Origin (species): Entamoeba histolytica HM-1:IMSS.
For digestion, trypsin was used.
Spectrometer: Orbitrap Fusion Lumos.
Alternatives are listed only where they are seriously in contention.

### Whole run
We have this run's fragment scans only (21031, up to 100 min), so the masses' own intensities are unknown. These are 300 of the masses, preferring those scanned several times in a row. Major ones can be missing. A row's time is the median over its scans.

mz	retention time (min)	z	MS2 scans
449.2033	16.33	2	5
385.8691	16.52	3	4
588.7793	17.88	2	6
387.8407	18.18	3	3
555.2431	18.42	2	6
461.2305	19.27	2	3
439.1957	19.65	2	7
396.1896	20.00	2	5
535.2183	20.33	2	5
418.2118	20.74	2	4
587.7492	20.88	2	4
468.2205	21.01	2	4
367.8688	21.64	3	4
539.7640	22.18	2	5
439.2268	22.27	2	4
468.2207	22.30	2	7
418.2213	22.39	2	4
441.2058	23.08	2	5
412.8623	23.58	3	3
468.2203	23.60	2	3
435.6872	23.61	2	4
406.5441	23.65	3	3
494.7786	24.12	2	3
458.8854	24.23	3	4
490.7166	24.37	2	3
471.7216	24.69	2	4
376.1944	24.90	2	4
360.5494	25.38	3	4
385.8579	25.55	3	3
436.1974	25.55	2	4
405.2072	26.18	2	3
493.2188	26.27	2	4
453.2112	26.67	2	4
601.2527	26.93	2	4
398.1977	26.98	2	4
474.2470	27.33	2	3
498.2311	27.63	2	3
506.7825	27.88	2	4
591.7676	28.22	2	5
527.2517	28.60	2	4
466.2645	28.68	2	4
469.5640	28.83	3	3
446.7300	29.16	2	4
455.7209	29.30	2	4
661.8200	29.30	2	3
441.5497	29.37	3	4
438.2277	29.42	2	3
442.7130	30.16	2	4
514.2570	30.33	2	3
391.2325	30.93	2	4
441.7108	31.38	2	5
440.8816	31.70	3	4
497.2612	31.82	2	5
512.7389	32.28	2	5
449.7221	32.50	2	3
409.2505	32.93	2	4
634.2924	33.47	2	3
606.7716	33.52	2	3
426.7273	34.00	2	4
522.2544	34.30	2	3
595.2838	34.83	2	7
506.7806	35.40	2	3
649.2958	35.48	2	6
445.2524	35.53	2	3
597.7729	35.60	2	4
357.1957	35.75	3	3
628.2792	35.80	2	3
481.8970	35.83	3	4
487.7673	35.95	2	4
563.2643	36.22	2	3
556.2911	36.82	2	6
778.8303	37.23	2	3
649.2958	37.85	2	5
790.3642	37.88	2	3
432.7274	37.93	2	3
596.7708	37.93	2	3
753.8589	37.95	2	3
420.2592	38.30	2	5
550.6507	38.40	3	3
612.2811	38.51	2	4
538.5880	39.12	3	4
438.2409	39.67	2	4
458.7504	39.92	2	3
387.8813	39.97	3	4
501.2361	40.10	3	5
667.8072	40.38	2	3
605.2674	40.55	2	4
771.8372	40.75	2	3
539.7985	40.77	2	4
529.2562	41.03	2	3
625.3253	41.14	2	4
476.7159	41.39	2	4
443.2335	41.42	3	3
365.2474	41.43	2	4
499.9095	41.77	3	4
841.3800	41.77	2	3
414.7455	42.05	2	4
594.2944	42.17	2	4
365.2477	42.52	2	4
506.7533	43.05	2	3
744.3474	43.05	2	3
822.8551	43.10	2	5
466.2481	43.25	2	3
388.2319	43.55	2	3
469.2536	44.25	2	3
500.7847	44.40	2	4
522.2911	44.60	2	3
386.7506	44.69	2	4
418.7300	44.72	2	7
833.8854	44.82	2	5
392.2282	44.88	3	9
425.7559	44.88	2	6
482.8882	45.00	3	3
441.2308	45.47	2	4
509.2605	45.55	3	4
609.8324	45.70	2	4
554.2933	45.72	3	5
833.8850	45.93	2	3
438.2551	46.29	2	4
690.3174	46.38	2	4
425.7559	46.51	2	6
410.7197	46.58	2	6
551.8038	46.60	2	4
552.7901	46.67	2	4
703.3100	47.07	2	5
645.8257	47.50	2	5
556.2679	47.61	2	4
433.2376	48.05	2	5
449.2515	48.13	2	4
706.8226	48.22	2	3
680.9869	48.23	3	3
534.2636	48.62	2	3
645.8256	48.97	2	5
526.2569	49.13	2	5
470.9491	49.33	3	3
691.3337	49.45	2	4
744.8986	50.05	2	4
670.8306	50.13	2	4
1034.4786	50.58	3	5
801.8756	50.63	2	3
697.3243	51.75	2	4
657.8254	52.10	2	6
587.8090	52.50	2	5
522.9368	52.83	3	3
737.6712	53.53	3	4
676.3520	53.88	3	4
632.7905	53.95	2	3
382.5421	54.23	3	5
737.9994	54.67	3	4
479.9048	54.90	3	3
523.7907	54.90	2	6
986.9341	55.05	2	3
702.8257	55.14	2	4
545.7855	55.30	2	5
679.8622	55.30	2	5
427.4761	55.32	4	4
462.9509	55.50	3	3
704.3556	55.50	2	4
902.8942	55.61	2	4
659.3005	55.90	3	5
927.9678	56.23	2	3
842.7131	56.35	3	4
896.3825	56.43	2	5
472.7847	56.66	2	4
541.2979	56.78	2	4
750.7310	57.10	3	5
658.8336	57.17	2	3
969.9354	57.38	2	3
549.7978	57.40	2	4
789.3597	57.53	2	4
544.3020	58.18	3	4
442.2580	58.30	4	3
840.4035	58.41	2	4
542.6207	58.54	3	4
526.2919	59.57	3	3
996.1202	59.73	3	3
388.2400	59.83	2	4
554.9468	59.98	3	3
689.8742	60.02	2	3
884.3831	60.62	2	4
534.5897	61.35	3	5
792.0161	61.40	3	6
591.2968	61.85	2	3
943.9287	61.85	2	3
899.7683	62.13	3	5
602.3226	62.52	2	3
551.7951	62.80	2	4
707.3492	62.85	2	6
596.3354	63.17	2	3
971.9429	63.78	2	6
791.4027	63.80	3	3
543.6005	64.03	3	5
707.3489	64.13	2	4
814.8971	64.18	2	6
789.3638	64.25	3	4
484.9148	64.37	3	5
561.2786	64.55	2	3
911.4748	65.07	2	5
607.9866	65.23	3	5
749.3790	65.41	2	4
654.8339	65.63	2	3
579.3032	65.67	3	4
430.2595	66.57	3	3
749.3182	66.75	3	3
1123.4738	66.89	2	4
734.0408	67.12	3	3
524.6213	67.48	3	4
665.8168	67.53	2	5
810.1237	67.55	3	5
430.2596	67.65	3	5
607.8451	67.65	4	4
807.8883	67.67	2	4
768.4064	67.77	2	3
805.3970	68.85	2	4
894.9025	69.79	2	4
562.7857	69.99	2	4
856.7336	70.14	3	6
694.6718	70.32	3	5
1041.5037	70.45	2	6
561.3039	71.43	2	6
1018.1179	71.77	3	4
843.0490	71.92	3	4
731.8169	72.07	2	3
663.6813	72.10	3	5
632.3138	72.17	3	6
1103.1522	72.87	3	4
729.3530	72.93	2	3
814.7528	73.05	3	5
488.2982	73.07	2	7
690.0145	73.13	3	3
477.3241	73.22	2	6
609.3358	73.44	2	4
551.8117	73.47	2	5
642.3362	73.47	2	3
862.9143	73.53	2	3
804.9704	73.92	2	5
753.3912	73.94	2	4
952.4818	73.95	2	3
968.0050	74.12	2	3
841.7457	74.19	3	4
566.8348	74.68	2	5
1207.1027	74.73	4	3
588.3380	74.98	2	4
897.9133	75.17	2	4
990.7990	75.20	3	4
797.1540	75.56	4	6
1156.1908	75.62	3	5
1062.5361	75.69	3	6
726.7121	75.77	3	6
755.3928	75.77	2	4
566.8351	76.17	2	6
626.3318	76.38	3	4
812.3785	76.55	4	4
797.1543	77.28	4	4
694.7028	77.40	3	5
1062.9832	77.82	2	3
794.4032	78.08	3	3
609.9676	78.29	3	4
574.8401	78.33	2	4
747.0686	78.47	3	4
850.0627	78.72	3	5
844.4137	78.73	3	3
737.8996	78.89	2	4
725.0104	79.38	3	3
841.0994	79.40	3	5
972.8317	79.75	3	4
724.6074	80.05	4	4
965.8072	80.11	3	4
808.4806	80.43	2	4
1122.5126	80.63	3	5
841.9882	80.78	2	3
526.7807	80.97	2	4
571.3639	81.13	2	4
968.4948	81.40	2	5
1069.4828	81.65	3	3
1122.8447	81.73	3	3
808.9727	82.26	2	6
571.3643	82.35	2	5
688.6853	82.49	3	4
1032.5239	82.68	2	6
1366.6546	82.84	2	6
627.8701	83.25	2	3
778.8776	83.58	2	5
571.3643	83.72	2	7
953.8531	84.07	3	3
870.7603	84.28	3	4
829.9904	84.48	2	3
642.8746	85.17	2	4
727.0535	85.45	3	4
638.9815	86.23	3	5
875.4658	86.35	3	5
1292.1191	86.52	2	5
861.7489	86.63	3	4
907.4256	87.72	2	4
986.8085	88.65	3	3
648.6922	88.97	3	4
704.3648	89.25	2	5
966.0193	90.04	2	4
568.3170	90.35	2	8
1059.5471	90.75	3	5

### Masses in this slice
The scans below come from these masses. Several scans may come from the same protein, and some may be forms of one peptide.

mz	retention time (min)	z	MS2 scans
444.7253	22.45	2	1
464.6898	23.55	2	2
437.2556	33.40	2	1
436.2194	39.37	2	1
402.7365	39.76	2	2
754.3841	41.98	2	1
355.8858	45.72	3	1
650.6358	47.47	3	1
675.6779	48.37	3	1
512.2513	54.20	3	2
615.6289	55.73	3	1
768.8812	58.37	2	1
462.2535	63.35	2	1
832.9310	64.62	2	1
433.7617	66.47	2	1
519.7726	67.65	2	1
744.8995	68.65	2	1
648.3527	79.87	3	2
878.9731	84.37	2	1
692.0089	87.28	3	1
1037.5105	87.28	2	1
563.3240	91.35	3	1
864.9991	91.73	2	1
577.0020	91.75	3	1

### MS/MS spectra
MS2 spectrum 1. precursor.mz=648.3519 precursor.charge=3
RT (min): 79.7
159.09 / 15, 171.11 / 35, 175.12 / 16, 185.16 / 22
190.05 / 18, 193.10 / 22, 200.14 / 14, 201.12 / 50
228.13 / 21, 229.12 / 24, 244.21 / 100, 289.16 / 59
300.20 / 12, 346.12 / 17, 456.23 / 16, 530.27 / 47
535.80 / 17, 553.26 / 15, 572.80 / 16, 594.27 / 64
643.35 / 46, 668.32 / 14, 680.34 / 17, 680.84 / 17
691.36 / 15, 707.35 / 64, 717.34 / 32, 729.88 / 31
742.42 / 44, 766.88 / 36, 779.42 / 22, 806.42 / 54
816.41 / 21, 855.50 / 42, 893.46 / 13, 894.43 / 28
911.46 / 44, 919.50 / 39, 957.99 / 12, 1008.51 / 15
Labelled peaks: 175.12 (y1) | 289.16 (y2) | 594.27 (y5) | 707.35 (y6) | 806.42 (y7) | 919.50 (y8) | 229.12 (b2) | 911.46 (b9) | 530.27 (y5-CH4SO) | 643.35 (y6-CH4SO) | 742.42 (y7-CH4SO) | 855.50 (y8-CH4SO) | 553.26 (b6-NH3) | 894.43 (b9-NH3) | 201.12 (a2) | 171.11 (int IG) | 200.14 (int LN-CO) | 228.13 (int LN)
Putative peptide: IDGVNALNNILVIGM[Oxidation]TNR
ID confidence: 90%
Lower-ranked matches: -

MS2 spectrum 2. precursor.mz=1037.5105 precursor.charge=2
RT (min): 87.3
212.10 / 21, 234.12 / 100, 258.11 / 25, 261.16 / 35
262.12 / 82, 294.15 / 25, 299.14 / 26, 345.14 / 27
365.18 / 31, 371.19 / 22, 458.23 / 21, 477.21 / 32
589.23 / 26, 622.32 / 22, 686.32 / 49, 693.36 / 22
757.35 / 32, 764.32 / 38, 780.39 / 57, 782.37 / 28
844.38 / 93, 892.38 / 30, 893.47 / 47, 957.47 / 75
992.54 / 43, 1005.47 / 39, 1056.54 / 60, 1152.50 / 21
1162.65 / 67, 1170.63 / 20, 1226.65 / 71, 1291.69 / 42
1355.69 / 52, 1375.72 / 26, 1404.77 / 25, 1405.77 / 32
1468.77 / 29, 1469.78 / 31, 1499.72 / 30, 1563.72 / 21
Labelled peaks: 294.15 (y2) | 365.18 (y3) | 686.32 (y6) | 757.35 (y7) | 844.38 (y8) | 957.47 (y9) | 1056.54 (y10) | 1226.65 (y12) | 1355.69 (y13) | 1468.77 (y14) | 262.12 (b2) | 477.21 (b5) | 622.32 (y6-CH4SO) | 693.36 (y7-CH4SO) | 780.39 (y8-CH4SO) | 893.47 (y9-CH4SO) | 992.54 (y10-CH4SO) | 1162.65 (y12-CH4SO) | 1291.69 (y13-CH4SO) | 1404.77 (y14-CH4SO) | 589.23 (b6-NH3) | 234.12 (a2) | 258.11 (int GAE) | 345.14 (int SGAE) | 371.19 (int GAEL) | 1405.77 (y14-CH4SO isotope) | 1469.78 (y14 isotope)
Putative peptide: NFSGAELEGLVISASSFAM[Oxidation]K
ID confidence: 99%
Lower-ranked matches: -
Probably mixed in: QTLSVQELTSSLFDPNSLM[Oxidation]IQC[Carbamidomethyl]DDINK (3+), giving 261.16 (y2) | 764.32 (y6) | 892.38 (y7) | 1005.47 (y8) | 1152.50 (y9) | 1563.72 (y13)

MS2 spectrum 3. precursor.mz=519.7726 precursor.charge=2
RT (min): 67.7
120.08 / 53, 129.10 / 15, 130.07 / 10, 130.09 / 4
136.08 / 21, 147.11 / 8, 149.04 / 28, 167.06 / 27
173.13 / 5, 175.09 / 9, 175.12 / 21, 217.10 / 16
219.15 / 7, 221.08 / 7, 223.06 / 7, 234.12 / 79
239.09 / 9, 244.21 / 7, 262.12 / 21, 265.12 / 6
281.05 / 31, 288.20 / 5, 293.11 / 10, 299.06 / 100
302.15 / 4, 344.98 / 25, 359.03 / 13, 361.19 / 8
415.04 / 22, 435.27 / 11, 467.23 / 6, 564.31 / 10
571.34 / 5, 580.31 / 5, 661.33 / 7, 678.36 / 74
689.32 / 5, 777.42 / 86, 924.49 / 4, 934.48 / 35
Labelled peaks: 175.12 (y1) | 288.20 (y2) | 435.27 (y3) | 564.31 (y4) | 678.36 (y5) | 777.42 (y6) | 924.49 (y7) | 262.12 (b2) | 361.19 (b3) | 661.33 (y5-NH3) | 234.12 (a2) | 120.08 (imm. F)
Putative peptide: NFVNEFIR
ID confidence: 99%
Lower-ranked matches: -

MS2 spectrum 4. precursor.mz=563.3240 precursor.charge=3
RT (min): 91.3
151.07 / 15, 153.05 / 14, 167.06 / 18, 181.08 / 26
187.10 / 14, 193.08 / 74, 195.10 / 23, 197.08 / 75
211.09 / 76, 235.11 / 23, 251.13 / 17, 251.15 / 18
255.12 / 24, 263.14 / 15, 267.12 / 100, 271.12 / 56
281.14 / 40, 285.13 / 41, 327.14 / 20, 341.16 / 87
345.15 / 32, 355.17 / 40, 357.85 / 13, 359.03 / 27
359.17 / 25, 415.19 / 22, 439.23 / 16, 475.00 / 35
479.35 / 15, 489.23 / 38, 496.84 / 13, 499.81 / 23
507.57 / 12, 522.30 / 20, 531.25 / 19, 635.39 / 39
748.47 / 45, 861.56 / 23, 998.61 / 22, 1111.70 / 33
Labelled peaks: 522.30 (y4) | 635.39 (y5) | 748.47 (y6) | 861.56 (y7) | 998.61 (y8) | 499.81 (y8++) | 1111.70 (y9) | 235.11 (a2)
Putative peptide: FDNTVLHLLLAYIR
ID confidence: 90%
Lower-ranked matches: -

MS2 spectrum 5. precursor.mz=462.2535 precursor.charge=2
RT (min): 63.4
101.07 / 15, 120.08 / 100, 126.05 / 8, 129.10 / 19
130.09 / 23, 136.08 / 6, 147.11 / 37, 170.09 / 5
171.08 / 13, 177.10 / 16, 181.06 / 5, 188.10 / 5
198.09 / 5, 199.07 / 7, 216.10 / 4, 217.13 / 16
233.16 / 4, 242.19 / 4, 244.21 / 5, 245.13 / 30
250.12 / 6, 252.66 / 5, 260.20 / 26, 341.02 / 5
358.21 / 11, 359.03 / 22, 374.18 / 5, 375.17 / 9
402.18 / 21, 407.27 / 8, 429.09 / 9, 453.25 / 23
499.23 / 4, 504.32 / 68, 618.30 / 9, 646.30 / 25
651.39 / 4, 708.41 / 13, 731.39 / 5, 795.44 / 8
Labelled peaks: 147.11 (y1) | 260.20 (y2) | 407.27 (y3) | 504.32 (y4) | 252.66 (y4++) | 651.39 (y5) | 708.41 (y6) | 795.44 (y7) | 216.10 (b2) | 129.10 (y1-H2O) | 130.09 (y1-NH3) | 242.19 (y2-H2O) | 198.09 (b2-H2O) | 199.07 (b2-NH3) | 402.18 (b4-H2O) | 499.23 (b5-H2O) | 646.30 (b6-H2O) | 101.07 (a1) | 188.10 (a2) | 453.25 (prec-H2O++) | 217.13 (int FP-CO) | 245.13 (int FP) | 358.21 (int PFI) | 120.08 (imm. F)
Putative peptide: QSGFPFIK
ID confidence: 99%
Lower-ranked matches: -

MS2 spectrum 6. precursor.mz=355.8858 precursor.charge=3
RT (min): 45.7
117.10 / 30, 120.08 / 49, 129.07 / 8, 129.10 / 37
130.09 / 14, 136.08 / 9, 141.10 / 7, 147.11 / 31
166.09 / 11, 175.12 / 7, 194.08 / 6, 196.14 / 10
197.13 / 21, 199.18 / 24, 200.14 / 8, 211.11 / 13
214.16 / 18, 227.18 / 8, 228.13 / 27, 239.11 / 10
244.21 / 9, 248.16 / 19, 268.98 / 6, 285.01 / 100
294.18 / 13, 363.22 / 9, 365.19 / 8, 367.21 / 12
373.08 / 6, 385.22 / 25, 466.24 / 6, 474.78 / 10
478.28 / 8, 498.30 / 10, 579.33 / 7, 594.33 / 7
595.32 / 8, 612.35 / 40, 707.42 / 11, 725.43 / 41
Labelled peaks: 147.11 (y1) | 248.16 (y2) | 385.22 (y3) | 498.30 (y4) | 612.35 (y5) | 725.43 (y6) | 363.22 (y6++) | 228.13 (b2) | 129.10 (y1-H2O) | 130.09 (y1-NH3) | 367.21 (y3-H2O) | 594.33 (y5-H2O) | 595.32 (y5-NH3) | 707.42 (y6-H2O) | 474.78 (y8-H2O++) | 211.11 (b2-NH3) | 200.14 (a2) | 199.18 (int IL-CO) | 227.18 (int IL) | 239.11 (int HT) | 365.19 (int NIH) | 466.24 (int NIHT) | 478.28 (int LNIH)
Putative peptide: VQILNIHTK
ID confidence: 99%
Lower-ranked matches: -

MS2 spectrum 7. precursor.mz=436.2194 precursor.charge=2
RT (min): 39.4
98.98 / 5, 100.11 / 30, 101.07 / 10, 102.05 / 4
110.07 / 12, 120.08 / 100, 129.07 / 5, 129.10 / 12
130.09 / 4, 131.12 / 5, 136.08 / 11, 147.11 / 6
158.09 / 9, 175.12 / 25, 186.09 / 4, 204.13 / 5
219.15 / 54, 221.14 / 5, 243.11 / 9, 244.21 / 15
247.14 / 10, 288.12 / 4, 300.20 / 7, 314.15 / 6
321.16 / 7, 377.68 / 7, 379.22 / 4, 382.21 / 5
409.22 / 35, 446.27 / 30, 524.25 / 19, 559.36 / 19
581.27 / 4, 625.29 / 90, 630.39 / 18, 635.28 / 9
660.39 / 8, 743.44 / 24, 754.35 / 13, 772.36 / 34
Labelled peaks: 175.12 (y1) | 409.22 (y3) | 524.25 (y4) | 625.29 (y5) | 772.36 (y6) | 247.14 (b2) | 158.09 (y1-NH3) | 321.16 (y2-NH3) | 754.35 (y6-H2O) | 377.68 (y6-H2O++) | 219.15 (a2) | 288.12 (int TDA) | 120.08 (imm. F) | 136.08 (imm. Y)
Putative peptide: VFTDAYR
ID confidence: 99%
Lower-ranked matches: -

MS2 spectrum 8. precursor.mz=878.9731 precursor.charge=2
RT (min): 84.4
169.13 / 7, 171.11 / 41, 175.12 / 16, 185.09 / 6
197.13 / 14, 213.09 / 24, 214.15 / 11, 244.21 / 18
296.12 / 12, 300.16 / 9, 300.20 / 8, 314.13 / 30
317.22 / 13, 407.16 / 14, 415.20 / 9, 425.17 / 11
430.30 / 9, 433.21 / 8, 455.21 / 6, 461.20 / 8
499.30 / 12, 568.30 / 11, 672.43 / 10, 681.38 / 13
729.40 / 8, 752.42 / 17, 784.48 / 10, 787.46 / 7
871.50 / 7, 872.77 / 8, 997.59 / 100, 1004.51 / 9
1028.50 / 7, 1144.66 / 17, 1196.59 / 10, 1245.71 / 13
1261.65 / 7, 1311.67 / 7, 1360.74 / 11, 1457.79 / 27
Labelled peaks: 317.22 (y3) | 430.30 (y4) | 672.43 (y6) | 787.46 (y7) | 997.59 (y9) | 499.30 (y9++) | 1144.66 (y10) | 1245.71 (y11) | 1360.74 (y12) | 1457.79 (y13) | 729.40 (y13++) | 171.11 (b2) | 300.16 (b3) | 185.09 (int PD-CO) | 213.09 (int PD) | 296.12 (int PDT-H2O) | 314.13 (int PDT) | 455.21 (int PIDE) | 461.20 (int PDTF) | 568.30 (int PIDEL) | 681.38 (int PIDELI)
Putative peptide: AVEPDTFPIDELIAVK
ID confidence: 99%
Lower-ranked matches: -

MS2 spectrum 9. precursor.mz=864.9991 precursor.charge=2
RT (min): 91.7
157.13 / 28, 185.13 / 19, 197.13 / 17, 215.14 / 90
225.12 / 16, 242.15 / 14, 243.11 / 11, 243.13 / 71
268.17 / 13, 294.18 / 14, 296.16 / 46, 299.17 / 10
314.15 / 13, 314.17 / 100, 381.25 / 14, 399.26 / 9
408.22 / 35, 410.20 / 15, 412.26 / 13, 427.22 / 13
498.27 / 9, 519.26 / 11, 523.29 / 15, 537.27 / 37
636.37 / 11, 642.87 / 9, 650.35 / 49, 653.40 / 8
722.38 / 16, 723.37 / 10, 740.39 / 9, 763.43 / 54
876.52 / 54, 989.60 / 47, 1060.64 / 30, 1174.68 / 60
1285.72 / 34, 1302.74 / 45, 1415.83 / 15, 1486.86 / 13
Labelled peaks: 294.18 (y2) | 408.22 (y3) | 537.27 (y4) | 650.35 (y5) | 763.43 (y6) | 876.52 (y7) | 989.60 (y8) | 1060.64 (y9) | 1174.68 (y10) | 1302.74 (y11) | 1415.83 (y12) | 1486.86 (y13) | 243.13 (b2) | 314.17 (b3) | 740.39 (b7) | 519.26 (y4-H2O) | 1285.72 (y11-NH3) | 642.87 (y11-H2O++) | 225.12 (b2-H2O) | 296.16 (b3-H2O) | 722.38 (b7-H2O) | 723.37 (b7-NH3) | 215.14 (a2) | 157.13 (int IA-CO) | 185.13 (int IA) | 242.15 (int IQ) | 243.11 (int QN) | 299.17 (int NAL) | 314.15 (int QNA) | 412.26 (int NALL)
Putative peptide: EIAIQNALLLLENFK
ID confidence: 99%
Lower-ranked matches: -

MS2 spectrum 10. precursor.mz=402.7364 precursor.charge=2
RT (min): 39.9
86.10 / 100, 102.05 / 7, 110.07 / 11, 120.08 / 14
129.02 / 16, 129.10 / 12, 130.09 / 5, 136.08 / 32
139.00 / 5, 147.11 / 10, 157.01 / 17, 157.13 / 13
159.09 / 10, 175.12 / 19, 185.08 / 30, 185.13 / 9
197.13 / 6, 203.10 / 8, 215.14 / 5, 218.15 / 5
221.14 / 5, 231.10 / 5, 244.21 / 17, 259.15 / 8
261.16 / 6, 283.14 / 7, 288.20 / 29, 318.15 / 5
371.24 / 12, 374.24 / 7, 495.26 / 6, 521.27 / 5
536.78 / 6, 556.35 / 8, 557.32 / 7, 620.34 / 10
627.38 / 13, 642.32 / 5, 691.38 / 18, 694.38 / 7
Labelled peaks: 147.11 (y1) | 261.16 (y3) | 374.24 (y4) | 521.27 (y5) | 620.34 (y6) | 691.38 (y7) | 185.13 (b2) | 129.10 (y1-H2O) | 130.09 (y1-NH3) | 556.35 (y6-CH4SO) | 627.38 (y7-CH4SO) | 157.13 (a2) | 318.15 (int AVM[Oxidation]) | 86.10 (imm. L/I)
Putative peptide: IAVM[Oxidation]IGGK
ID confidence: 99%
Lower-ranked matches: -

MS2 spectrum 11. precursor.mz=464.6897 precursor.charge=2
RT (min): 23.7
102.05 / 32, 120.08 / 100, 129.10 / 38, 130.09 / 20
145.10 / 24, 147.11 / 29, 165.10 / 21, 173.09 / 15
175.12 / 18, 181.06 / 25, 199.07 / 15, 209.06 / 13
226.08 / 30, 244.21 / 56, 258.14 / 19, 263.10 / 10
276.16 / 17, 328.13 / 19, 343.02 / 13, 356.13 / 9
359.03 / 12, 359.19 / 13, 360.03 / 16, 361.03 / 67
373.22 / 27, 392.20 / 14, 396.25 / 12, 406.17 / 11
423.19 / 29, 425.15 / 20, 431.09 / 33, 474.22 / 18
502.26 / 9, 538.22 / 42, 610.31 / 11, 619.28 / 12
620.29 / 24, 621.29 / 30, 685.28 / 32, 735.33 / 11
Labelled peaks: 147.11 (y1) | 276.16 (y2) | 423.19 (y3) | 538.22 (y4) | 685.28 (y5) | 129.10 (y1-H2O) | 130.09 (y1-NH3) | 258.14 (y2-H2O) | 359.19 (y3-CH4SO) | 406.17 (y3-NH3) | 474.22 (y4-CH4SO) | 621.29 (y5-CH4SO) | 735.33 (y6-CH4SO) | 226.08 (b2-H2O) | 102.05 (a1) | 120.08 (imm. F)
Putative peptide: ENFDM[Oxidation]EK
ID confidence: 99%
Lower-ranked matches: -

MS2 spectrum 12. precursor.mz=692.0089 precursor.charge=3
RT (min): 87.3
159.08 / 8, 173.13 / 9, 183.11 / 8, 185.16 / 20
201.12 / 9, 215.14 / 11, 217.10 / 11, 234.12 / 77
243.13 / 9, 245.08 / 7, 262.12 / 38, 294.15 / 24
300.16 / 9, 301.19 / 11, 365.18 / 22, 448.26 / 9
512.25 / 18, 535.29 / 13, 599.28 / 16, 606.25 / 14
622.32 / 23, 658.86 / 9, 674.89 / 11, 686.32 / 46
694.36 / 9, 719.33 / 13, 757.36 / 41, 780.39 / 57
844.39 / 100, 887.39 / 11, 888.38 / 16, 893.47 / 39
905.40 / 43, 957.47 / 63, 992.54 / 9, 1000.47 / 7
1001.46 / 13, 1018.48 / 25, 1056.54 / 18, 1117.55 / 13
Same neutral mass as scan 2, in a different charge state and at about the same time. Recurring here: scan 2's b2, y2, y3, y6, y7, y8, y9 and y10.
Labelled peaks: 294.15 (y2) | 365.18 (y3) | 512.25 (y4) | 599.28 (y5) | 686.32 (y6) | 757.36 (y7) | 844.39 (y8) | 957.47 (y9) | 1056.54 (y10) | 262.12 (b2) | 606.25 (b6) | 719.33 (b7) | 905.40 (b9) | 1018.48 (b10) | 1117.55 (b11) | 301.19 (y3-CH4SO) | 448.26 (y4-CH4SO) | 535.29 (y5-CH4SO) | 622.32 (y6-CH4SO) | 780.39 (y8-CH4SO) | 893.47 (y9-CH4SO) | 992.54 (y10-CH4SO) | 887.39 (b9-H2O) | 888.38 (b9-NH3) | 1000.47 (b10-H2O) | 1001.46 (b10-NH3) | 234.12 (a2) | 159.08 (int SA) | 173.13 (int IS-CO) | 183.11 (int IS-H2O) | 201.12 (int IS) | 215.14 (int EL-CO) | 243.13 (int EL) | 300.16 (int LEG)
Putative peptide: NFSGAELEGLVISASSFAM[Oxidation]K
ID confidence: 99%
Lower-ranked matches: -

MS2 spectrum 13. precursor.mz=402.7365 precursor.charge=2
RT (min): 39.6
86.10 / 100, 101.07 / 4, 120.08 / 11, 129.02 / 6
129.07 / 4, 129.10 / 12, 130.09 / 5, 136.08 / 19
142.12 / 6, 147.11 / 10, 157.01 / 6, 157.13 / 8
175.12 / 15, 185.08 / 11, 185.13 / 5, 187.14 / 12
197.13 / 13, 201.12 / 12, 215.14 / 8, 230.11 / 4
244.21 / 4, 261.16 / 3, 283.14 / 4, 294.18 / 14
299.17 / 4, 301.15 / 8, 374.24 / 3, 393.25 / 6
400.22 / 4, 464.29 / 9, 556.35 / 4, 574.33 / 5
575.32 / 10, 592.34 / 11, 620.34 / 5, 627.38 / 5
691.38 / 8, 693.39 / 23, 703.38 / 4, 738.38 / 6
Same precursor as scan 10 and at about the same time. Recurring here: that scan's b2, y1, y3, y4, y6 and y7.
Labelled peaks: 147.11 (y1) | 261.16 (y3) | 374.24 (y4) | 620.34 (y6) | 691.38 (y7) | 185.13 (b2) | 129.10 (y1-H2O) | 130.09 (y1-NH3) | 556.35 (y6-CH4SO) | 627.38 (y7-CH4SO) | 157.13 (a2) | 86.10 (imm. L/I)
Putative peptide: IAVM[Oxidation]IGGK
ID confidence: 99%
Lower-ranked matches: -

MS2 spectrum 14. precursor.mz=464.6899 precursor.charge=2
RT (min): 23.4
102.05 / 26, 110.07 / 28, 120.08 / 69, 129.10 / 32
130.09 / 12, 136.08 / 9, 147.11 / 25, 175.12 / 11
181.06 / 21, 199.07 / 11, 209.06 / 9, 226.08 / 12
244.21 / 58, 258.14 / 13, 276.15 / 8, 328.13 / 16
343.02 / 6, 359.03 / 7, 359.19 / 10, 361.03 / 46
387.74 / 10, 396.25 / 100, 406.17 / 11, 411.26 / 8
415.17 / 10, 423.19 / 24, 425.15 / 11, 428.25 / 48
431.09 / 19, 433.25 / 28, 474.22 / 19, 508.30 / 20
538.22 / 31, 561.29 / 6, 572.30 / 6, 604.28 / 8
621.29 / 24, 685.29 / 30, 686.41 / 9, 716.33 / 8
Same precursor as scan 11 and at about the same time. Recurring here: that scan's y1, y2, y3, y4 and y5.
Labelled peaks: 147.11 (y1) | 276.15 (y2) | 423.19 (y3) | 538.22 (y4) | 685.29 (y5) | 129.10 (y1-H2O) | 130.09 (y1-NH3) | 258.14 (y2-H2O) | 359.19 (y3-CH4SO) | 406.17 (y3-NH3) | 474.22 (y4-CH4SO) | 621.29 (y5-CH4SO) | 226.08 (b2-H2O) | 102.05 (a1) | 120.08 (imm. F)
Putative peptide: ENFDM[Oxidation]EK
ID confidence: 99%
Lower-ranked matches: -

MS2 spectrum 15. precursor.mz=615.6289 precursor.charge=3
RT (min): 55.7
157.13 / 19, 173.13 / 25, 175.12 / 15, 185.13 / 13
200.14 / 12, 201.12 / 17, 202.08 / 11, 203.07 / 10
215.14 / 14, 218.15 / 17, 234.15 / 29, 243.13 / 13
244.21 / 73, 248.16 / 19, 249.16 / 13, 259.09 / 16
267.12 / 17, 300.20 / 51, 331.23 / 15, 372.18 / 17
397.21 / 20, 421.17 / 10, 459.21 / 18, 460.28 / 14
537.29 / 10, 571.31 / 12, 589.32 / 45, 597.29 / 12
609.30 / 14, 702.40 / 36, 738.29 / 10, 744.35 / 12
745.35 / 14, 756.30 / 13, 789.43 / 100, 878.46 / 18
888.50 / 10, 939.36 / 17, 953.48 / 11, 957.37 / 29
Labelled peaks: 218.15 (y2) | 331.23 (y3) | 460.28 (y4) | 589.32 (y5) | 702.40 (y6) | 789.43 (y7) | 888.50 (y8) | 756.30 (b6) | 957.37 (b8) | 200.14 (y2-H2O) | 201.12 (y2-NH3) | 571.31 (y5-H2O) | 738.29 (b6-H2O) | 939.36 (b8-H2O) | 372.18 (int IEE) | 459.21 (int SIEE)
Putative peptide: ENHM[Oxidation]LDSNVSIEELAK
ID confidence: 99%
Lower-ranked matches: -

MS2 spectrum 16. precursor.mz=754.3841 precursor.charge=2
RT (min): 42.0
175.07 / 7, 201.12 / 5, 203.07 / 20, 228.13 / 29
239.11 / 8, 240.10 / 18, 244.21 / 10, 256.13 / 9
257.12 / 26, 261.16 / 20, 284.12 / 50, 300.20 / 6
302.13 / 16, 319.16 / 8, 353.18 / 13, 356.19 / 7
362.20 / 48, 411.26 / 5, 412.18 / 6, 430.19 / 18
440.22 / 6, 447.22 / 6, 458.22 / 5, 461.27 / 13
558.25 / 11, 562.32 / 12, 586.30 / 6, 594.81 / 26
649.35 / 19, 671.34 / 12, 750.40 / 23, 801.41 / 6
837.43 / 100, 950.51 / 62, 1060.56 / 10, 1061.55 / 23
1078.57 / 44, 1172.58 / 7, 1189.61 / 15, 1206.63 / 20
Labelled peaks: 261.16 (y2) | 362.20 (y3) | 461.27 (y4) | 562.32 (y5) | 649.35 (y6) | 750.40 (y7) | 837.43 (y8) | 950.51 (y9) | 1078.57 (y10) | 1206.63 (y11) | 203.07 (b2) | 302.13 (b3) | 430.19 (b4) | 558.25 (b5) | 671.34 (b6) | 1060.56 (y10-H2O) | 1061.55 (y10-NH3) | 1189.61 (y11-NH3) | 594.81 (y11-H2O++) | 284.12 (b3-H2O) | 412.18 (b4-H2O) | 175.07 (a2) | 201.12 (int LS) | 228.13 (int VQ) | 257.12 (int QQ) | 356.19 (int VQQ)
Putative peptide: DSVQQLSTSTVTNK
ID confidence: 99%
Lower-ranked matches: -

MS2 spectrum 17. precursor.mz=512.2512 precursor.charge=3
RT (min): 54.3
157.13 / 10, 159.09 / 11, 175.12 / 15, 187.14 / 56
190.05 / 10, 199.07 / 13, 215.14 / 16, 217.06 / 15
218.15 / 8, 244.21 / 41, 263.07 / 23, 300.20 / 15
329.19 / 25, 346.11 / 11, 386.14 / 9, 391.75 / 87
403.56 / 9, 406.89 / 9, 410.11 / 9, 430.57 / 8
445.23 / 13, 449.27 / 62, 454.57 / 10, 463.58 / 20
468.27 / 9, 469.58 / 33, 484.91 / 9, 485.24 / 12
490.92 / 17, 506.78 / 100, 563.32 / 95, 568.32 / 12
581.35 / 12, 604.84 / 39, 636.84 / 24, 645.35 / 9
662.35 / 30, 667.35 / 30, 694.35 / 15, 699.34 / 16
Labelled peaks: 175.12 (y1) | 329.19 (y3) | 391.75 (y7++) | 449.27 (y8++) | 506.78 (y9++) | 563.32 (y10++) | 636.84 (y11++) | 694.35 (y12++) | 263.07 (b2) | 410.11 (b3) | 468.27 (y4-NH3) | 581.35 (y5-NH3) | 604.84 (y11-CH4SO++) | 662.35 (y12-CH4SO++) | 199.07 (b2-CH4SO) | 346.11 (b3-CH4SO) | 490.92 (prec-CH4SO+++)
Putative peptide: M[Oxidation]DM[Oxidation]LDDALLRPGR
ID confidence: 99%
Lower-ranked matches: -

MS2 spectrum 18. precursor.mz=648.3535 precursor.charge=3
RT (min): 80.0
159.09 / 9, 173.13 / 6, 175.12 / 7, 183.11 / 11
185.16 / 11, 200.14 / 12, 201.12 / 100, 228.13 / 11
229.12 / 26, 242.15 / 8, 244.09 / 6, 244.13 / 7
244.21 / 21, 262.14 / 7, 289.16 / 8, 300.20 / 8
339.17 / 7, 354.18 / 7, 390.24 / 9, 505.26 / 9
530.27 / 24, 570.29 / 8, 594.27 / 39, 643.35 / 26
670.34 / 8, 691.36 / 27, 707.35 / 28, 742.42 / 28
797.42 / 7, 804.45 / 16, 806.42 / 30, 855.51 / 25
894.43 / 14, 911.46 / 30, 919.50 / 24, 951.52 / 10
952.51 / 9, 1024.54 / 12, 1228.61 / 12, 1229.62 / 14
Same precursor as scan 1 and at about the same time. The peaks in common include scan 1's b2, b9, y1, y2, y5, y6, y7 and y8.
Labelled peaks: 175.12 (y1) | 289.16 (y2) | 594.27 (y5) | 707.35 (y6) | 354.18 (y6++) | 806.42 (y7) | 919.50 (y8) | 229.12 (b2) | 570.29 (b6) | 797.42 (b8) | 911.46 (b9) | 1024.54 (b10) | 530.27 (y5-CH4SO) | 643.35 (y6-CH4SO) | 742.42 (y7-CH4SO) | 855.51 (y8-CH4SO) | 894.43 (b9-NH3) | 201.12 (a2) | 200.14 (int LN-CO) | 228.13 (int LN)
Putative peptide: IDGVNALNNILVIGM[Oxidation]TNR
ID confidence: 99%
Lower-ranked matches: -

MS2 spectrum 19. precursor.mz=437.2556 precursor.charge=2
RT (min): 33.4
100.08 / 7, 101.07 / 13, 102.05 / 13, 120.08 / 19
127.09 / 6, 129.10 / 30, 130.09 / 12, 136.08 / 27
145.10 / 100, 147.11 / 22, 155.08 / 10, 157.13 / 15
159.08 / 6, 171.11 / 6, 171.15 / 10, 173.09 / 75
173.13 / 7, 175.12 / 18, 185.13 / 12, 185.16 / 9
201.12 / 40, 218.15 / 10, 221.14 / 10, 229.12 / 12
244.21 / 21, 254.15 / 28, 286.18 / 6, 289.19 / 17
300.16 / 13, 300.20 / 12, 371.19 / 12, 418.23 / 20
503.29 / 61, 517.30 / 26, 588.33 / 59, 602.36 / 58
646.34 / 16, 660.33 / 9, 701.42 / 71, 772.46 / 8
Labelled peaks: 147.11 (y1) | 218.15 (y2) | 289.19 (y3) | 418.23 (y4) | 517.30 (y5) | 588.33 (y6) | 701.42 (y7) | 772.46 (y8) | 173.09 (b2) | 286.18 (b3) | 129.10 (y1-H2O) | 130.09 (y1-NH3) | 201.12 (y2-NH3) | 155.08 (b2-H2O) | 145.10 (a2) | 157.13 (int AL-CO) | 171.11 (int AV) | 185.13 (int AL) | 229.12 (int VE) | 300.16 (int AVE) | 371.19 (int AVEA) | 102.05 (imm. E)
Putative peptide: TALAVEAAK
ID confidence: 99%
Lower-ranked matches: -

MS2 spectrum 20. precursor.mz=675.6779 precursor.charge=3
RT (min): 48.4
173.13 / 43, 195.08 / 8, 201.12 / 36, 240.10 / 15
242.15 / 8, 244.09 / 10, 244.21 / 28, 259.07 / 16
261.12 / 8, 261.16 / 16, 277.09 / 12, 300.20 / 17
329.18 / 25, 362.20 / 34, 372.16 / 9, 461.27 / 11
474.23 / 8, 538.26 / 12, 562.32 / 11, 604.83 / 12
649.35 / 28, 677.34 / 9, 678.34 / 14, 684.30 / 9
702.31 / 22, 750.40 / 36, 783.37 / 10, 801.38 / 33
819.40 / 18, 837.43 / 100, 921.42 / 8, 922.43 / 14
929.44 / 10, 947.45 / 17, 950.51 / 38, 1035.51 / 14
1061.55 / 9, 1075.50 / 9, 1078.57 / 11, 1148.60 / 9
Compared with scan 16, this peptide measures about 517.26 Da heavier. The peaks in common include scan 16's y3, y4, y5, y6, y7, y8, y9 and y10. Moved by the same mass: that scan's b3 to 819.40 (b7 here), b4 to 947.45 (b8 here), b5 to 1075.50 (b9 here).
Labelled peaks: 261.16 (y2) | 362.20 (y3) | 461.27 (y4) | 562.32 (y5) | 649.35 (y6) | 750.40 (y7) | 837.43 (y8) | 950.51 (y9) | 1078.57 (y10) | 277.09 (b2) | 819.40 (b7) | 947.45 (b8) | 474.23 (b8++) | 1075.50 (b9) | 538.26 (b9++) | 1061.55 (y10-NH3) | 259.07 (b2-H2O) | 372.16 (b3-H2O) | 702.31 (b6-H2O) | 801.38 (b7-H2O) | 929.44 (b8-H2O) | 173.13 (int LS-CO) | 201.12 (int LS) | 242.15 (int QL) | 329.18 (int QLS)
Putative peptide: EM[Oxidation]LKDSVQQLSTSTVTNK
ID confidence: 99%
Lower-ranked matches: -

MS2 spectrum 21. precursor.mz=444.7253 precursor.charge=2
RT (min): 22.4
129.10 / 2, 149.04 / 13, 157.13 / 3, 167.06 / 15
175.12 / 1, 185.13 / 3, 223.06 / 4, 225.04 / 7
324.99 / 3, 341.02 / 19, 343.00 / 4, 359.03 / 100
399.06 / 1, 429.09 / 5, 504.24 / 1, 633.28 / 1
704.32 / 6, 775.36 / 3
Labelled peaks: 175.12 (y1) | 504.24 (y4) | 633.28 (y5) | 704.32 (y6) | 775.36 (y7) | 185.13 (b2) | 157.13 (a2)
Putative peptide: LAAEEAER
ID confidence: 90%
Lower-ranked matches: -

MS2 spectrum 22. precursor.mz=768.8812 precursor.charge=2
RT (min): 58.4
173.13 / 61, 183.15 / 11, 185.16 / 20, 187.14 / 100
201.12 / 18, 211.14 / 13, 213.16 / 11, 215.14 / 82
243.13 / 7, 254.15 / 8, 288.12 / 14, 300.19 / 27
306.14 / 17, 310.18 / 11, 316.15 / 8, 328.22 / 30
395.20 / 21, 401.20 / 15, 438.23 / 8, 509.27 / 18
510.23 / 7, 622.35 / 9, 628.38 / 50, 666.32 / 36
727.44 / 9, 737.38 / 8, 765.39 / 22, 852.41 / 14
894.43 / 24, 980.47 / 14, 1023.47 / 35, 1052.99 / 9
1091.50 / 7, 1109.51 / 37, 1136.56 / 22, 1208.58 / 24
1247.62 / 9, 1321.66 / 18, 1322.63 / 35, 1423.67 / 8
Labelled peaks: 395.20 (y3) | 510.23 (y4) | 666.32 (y6) | 765.39 (y7) | 894.43 (y8) | 1023.47 (y9) | 1136.56 (y10) | 1322.63 (y12) | 1423.67 (y13) | 215.14 (b2) | 401.20 (b4) | 254.15 (b3-H2O) | 187.14 (a2) | 243.13 (int EL) | 288.12 (int TGE)
Putative peptide: ITGELEEVGVDYGR
ID confidence: 99%
Lower-ranked matches: -
Probably mixed in: TILVEQDDIAQYK (2+), giving 310.18 (y2) | 328.22 (b3) | 438.23 (y3) | 509.27 (y4) | 622.35 (y5) | 737.38 (y6) | 852.41 (y7) | 980.47 (y8) | 1109.51 (y9) | 1208.58 (y10) | 1321.66 (y11)

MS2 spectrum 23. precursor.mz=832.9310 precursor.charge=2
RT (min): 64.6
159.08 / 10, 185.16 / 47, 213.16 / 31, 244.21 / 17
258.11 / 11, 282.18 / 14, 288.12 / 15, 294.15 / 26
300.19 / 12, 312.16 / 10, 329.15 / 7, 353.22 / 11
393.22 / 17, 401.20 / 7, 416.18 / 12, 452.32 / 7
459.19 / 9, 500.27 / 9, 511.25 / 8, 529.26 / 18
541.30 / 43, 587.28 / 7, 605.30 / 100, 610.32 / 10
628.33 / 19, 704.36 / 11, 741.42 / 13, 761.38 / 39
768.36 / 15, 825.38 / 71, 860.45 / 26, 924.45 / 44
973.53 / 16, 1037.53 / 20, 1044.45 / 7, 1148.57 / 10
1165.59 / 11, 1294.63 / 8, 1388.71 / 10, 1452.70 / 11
Labelled peaks: 294.15 (y2) | 393.22 (y3) | 605.30 (y5) | 768.36 (y6) | 825.38 (y7) | 924.45 (y8) | 1037.53 (y9) | 1165.59 (y10) | 1294.63 (y11) | 1452.70 (y13) | 213.16 (b2) | 300.19 (b3) | 500.27 (b5) | 628.33 (b6) | 741.42 (b7) | 541.30 (y5-CH4SO) | 587.28 (y5-H2O) | 704.36 (y6-CH4SO) | 761.38 (y7-CH4SO) | 860.45 (y8-CH4SO) | 973.53 (y9-CH4SO) | 1148.57 (y10-NH3) | 1388.71 (y13-CH4SO) | 282.18 (b3-H2O) | 353.22 (b4-H2O) | 610.32 (b6-H2O) | 185.16 (a2) | 159.08 (int SA) | 258.11 (int EQ) | 288.12 (int SAE) | 312.16 (int PDV) | 329.15 (int AEQ) | 401.20 (int LSAE) | 416.18 (int SAEQ) | 459.19 (int PDVM[Oxidation])
Putative peptide: VLSAEQLVGYPDVM[Oxidation]K
ID confidence: 99%
Lower-ranked matches: -

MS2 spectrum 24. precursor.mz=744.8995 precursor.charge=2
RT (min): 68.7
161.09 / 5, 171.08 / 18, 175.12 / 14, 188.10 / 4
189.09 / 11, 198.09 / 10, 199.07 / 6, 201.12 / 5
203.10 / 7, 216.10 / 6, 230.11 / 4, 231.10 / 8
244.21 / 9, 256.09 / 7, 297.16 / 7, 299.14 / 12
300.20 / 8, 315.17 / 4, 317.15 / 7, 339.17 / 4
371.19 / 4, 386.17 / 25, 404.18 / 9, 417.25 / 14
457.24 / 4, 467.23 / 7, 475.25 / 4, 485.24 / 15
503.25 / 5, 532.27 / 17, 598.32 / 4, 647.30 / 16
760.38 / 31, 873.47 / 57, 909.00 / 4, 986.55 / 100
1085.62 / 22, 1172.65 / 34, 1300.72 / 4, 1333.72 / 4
Labelled peaks: 175.12 (y1) | 417.25 (y3) | 532.27 (y4) | 647.30 (y5) | 760.38 (y6) | 873.47 (y7) | 986.55 (y8) | 1085.62 (y9) | 1172.65 (y10) | 1300.72 (y11) | 189.09 (b2) | 317.15 (b3) | 404.18 (b4) | 503.25 (b5) | 171.08 (b2-H2O) | 299.14 (b3-H2O) | 386.17 (b4-H2O) | 485.24 (b5-H2O) | 598.32 (b6-H2O) | 161.09 (a2) | 475.25 (a5) | 188.10 (int QS-CO) | 198.09 (int QS-H2O) | 216.10 (int QS) | 230.11 (int TQ) | 297.16 (int QSV-H2O) | 315.17 (int QSV)
Putative peptide: STQSVIIIDDLER
ID confidence: 99%
Lower-ranked matches: -

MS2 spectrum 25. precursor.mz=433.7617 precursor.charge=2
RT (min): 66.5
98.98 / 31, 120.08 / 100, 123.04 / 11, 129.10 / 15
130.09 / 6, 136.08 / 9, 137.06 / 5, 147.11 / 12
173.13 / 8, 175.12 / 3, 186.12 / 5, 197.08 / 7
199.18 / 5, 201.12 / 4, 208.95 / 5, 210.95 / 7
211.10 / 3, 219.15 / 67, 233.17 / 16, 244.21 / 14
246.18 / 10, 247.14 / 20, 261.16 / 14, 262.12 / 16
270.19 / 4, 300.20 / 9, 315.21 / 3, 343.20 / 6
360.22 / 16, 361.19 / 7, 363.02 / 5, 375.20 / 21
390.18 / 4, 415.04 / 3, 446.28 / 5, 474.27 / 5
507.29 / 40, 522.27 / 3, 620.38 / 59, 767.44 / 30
Labelled peaks: 147.11 (y1) | 246.18 (y2) | 620.38 (y5) | 767.44 (y6) | 247.14 (b2) | 360.22 (b3) | 507.29 (b4) | 129.10 (y1-H2O) | 130.09 (y1-NH3) | 343.20 (y3-NH3) | 219.15 (a2) | 233.17 (int FI-CO) | 261.16 (int FI) | 262.12 (int FN) | 361.19 (int FNV) | 375.20 (int IFN) | 474.27 (int IFNV) | 522.27 (int FIFN) | 120.08 (imm. F)
Putative peptide: VFIFNVK
ID confidence: 99%
Lower-ranked matches: -

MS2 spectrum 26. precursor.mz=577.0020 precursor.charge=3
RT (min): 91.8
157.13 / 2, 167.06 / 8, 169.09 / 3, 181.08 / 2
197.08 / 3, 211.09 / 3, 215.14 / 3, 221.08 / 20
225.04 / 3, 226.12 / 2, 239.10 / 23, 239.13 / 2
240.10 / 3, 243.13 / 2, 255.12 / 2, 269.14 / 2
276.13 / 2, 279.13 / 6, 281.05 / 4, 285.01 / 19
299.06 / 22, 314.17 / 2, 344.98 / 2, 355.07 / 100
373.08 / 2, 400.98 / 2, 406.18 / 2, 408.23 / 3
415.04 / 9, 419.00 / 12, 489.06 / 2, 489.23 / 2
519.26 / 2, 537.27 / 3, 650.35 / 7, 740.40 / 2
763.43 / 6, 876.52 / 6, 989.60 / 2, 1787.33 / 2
The same neutral mass as scan 9, at another charge and at about the same time. Shared peaks include scan 9's b3, b7, y3, y4, y5, y6, y7 and y8.
Labelled peaks: 408.23 (y3) | 537.27 (y4) | 269.14 (y4++) | 650.35 (y5) | 763.43 (y6) | 876.52 (y7) | 989.60 (y8) | 243.13 (b2) | 314.17 (b3) | 740.40 (b7) | 519.26 (y4-H2O) | 215.14 (a2)
Putative peptide: EIAIQNALLLLENFK
ID confidence: 90%
Lower-ranked matches: -

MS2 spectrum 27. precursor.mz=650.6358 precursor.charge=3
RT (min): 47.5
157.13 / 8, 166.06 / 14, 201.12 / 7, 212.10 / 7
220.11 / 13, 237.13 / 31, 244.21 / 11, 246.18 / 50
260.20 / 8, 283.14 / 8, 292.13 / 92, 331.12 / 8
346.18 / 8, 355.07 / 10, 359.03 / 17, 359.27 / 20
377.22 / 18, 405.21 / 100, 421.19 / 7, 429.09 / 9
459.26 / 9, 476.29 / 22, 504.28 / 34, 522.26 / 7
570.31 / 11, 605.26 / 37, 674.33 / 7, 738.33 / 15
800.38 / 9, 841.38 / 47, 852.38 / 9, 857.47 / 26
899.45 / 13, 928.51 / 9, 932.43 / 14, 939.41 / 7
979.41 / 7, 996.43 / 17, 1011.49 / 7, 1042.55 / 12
Labelled peaks: 260.20 (y2) | 522.26 (y4) | 738.33 (y6) | 852.38 (y7) | 939.41 (y8) | 996.43 (y9) | 237.13 (b2) | 841.38 (b8) | 421.19 (b8++) | 1011.49 (b10) | 674.33 (y6-CH4SO) | 932.43 (y9-CH4SO) | 979.41 (y9-NH3) | 292.13 (int FSG) | 331.12 (int NSE) | 346.18 (int PTF) | 605.26 (int PTFSGD)
Putative peptide: VHPTFSGDIGSNSEDM[Oxidation]IK
ID confidence: 90%
Lower-ranked matches: -

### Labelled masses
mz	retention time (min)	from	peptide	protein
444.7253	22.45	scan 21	LAAEEAER	Uncharacterized protein (C4MA84)
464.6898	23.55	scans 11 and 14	ENFDM[Oxidation]EK	Vesicle-fusing ATPase (C4LYS4)
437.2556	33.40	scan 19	TALAVEAAK	Vesicle-fusing ATPase (C4LYS4)
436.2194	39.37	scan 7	VFTDAYR	Vesicle-fusing ATPase (C4LYS4)
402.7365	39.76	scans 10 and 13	IAVM[Oxidation]IGGK	Vesicle-fusing ATPase (C4LYS4)
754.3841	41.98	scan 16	DSVQQLSTSTVTNK	Vesicle-fusing ATPase (C4LYS4)
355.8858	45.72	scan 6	VQILNIHTK	Vesicle-fusing ATPase (C4LYS4)
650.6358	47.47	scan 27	VHPTFSGDIGSNSEDM[Oxidation]IK	AVL9/DENND6 domain-containing protein (C4M548)
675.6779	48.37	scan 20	EM[Oxidation]LKDSVQQLSTSTVTNK	Vesicle-fusing ATPase (C4LYS4)
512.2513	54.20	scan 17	M[Oxidation]DM[Oxidation]LDDALLRPGR	Vesicle-fusing ATPase (C4LYS4)
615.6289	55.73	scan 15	ENHM[Oxidation]LDSNVSIEELAK	Vesicle-fusing ATPase (C4LYS4)
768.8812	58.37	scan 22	ITGELEEVGVDYGR	AVL9/DENND6 domain-containing protein (C4M548)
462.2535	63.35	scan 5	QSGFPFIK	Vesicle-fusing ATPase (C4LYS4)
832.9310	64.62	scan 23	VLSAEQLVGYPDVM[Oxidation]K	Vesicle-fusing ATPase (C4LYS4)
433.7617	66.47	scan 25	VFIFNVK	AVL9/DENND6 domain-containing protein (C4M548)
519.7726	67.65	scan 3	NFVNEFIR	AVL9/DENND6 domain-containing protein (C4M548)
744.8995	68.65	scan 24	STQSVIIIDDLER	Vesicle-fusing ATPase (C4LYS4)
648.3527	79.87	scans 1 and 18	IDGVNALNNILVIGM[Oxidation]TNR	Vesicle-fusing ATPase (C4LYS4)
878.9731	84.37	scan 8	AVEPDTFPIDELIAVK	Uncharacterized protein (C4MA84)
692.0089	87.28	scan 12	NFSGAELEGLVISASSFAM[Oxidation]K	Vesicle-fusing ATPase (C4LYS4)
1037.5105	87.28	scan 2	NFSGAELEGLVISASSFAM[Oxidation]K	Vesicle-fusing ATPase (C4LYS4)
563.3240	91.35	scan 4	FDNTVLHLLLAYIR	Vesicle-fusing ATPase (C4LYS4)
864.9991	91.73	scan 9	EIAIQNALLLLENFK	Vesicle-fusing ATPase (C4LYS4)
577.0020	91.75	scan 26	EIAIQNALLLLENFK	Vesicle-fusing ATPase (C4LYS4)

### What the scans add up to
- Scans 1, 2, 4, 5, 6, 7, 9, 10, 11, 12, 13, 14, 15, 16, 17, 18, 19, 20, 23, 24 and 26: 16 peptides of Vesicle-fusing ATPase (EHI_004640, C4LYS4). These scans cover residues 347-377, 393-401, 405-420, 424-450, 503-528, 534-565, 572-591, 602-615 and 690-704 of its 736 residues.
- Scans 3, 22, 25 and 27: 4 peptides of AVL9/DENND6 domain-containing protein (EHI_078290, C4M548). These scans cover residues 277-283, 333-354 and 378-395 of its 500 residues.
- Scans 8 and 21: 2 peptides of Uncharacterized protein (EHI_067260, C4MA84). These scans cover residues 129-136 and 377-392 of its 399 residues.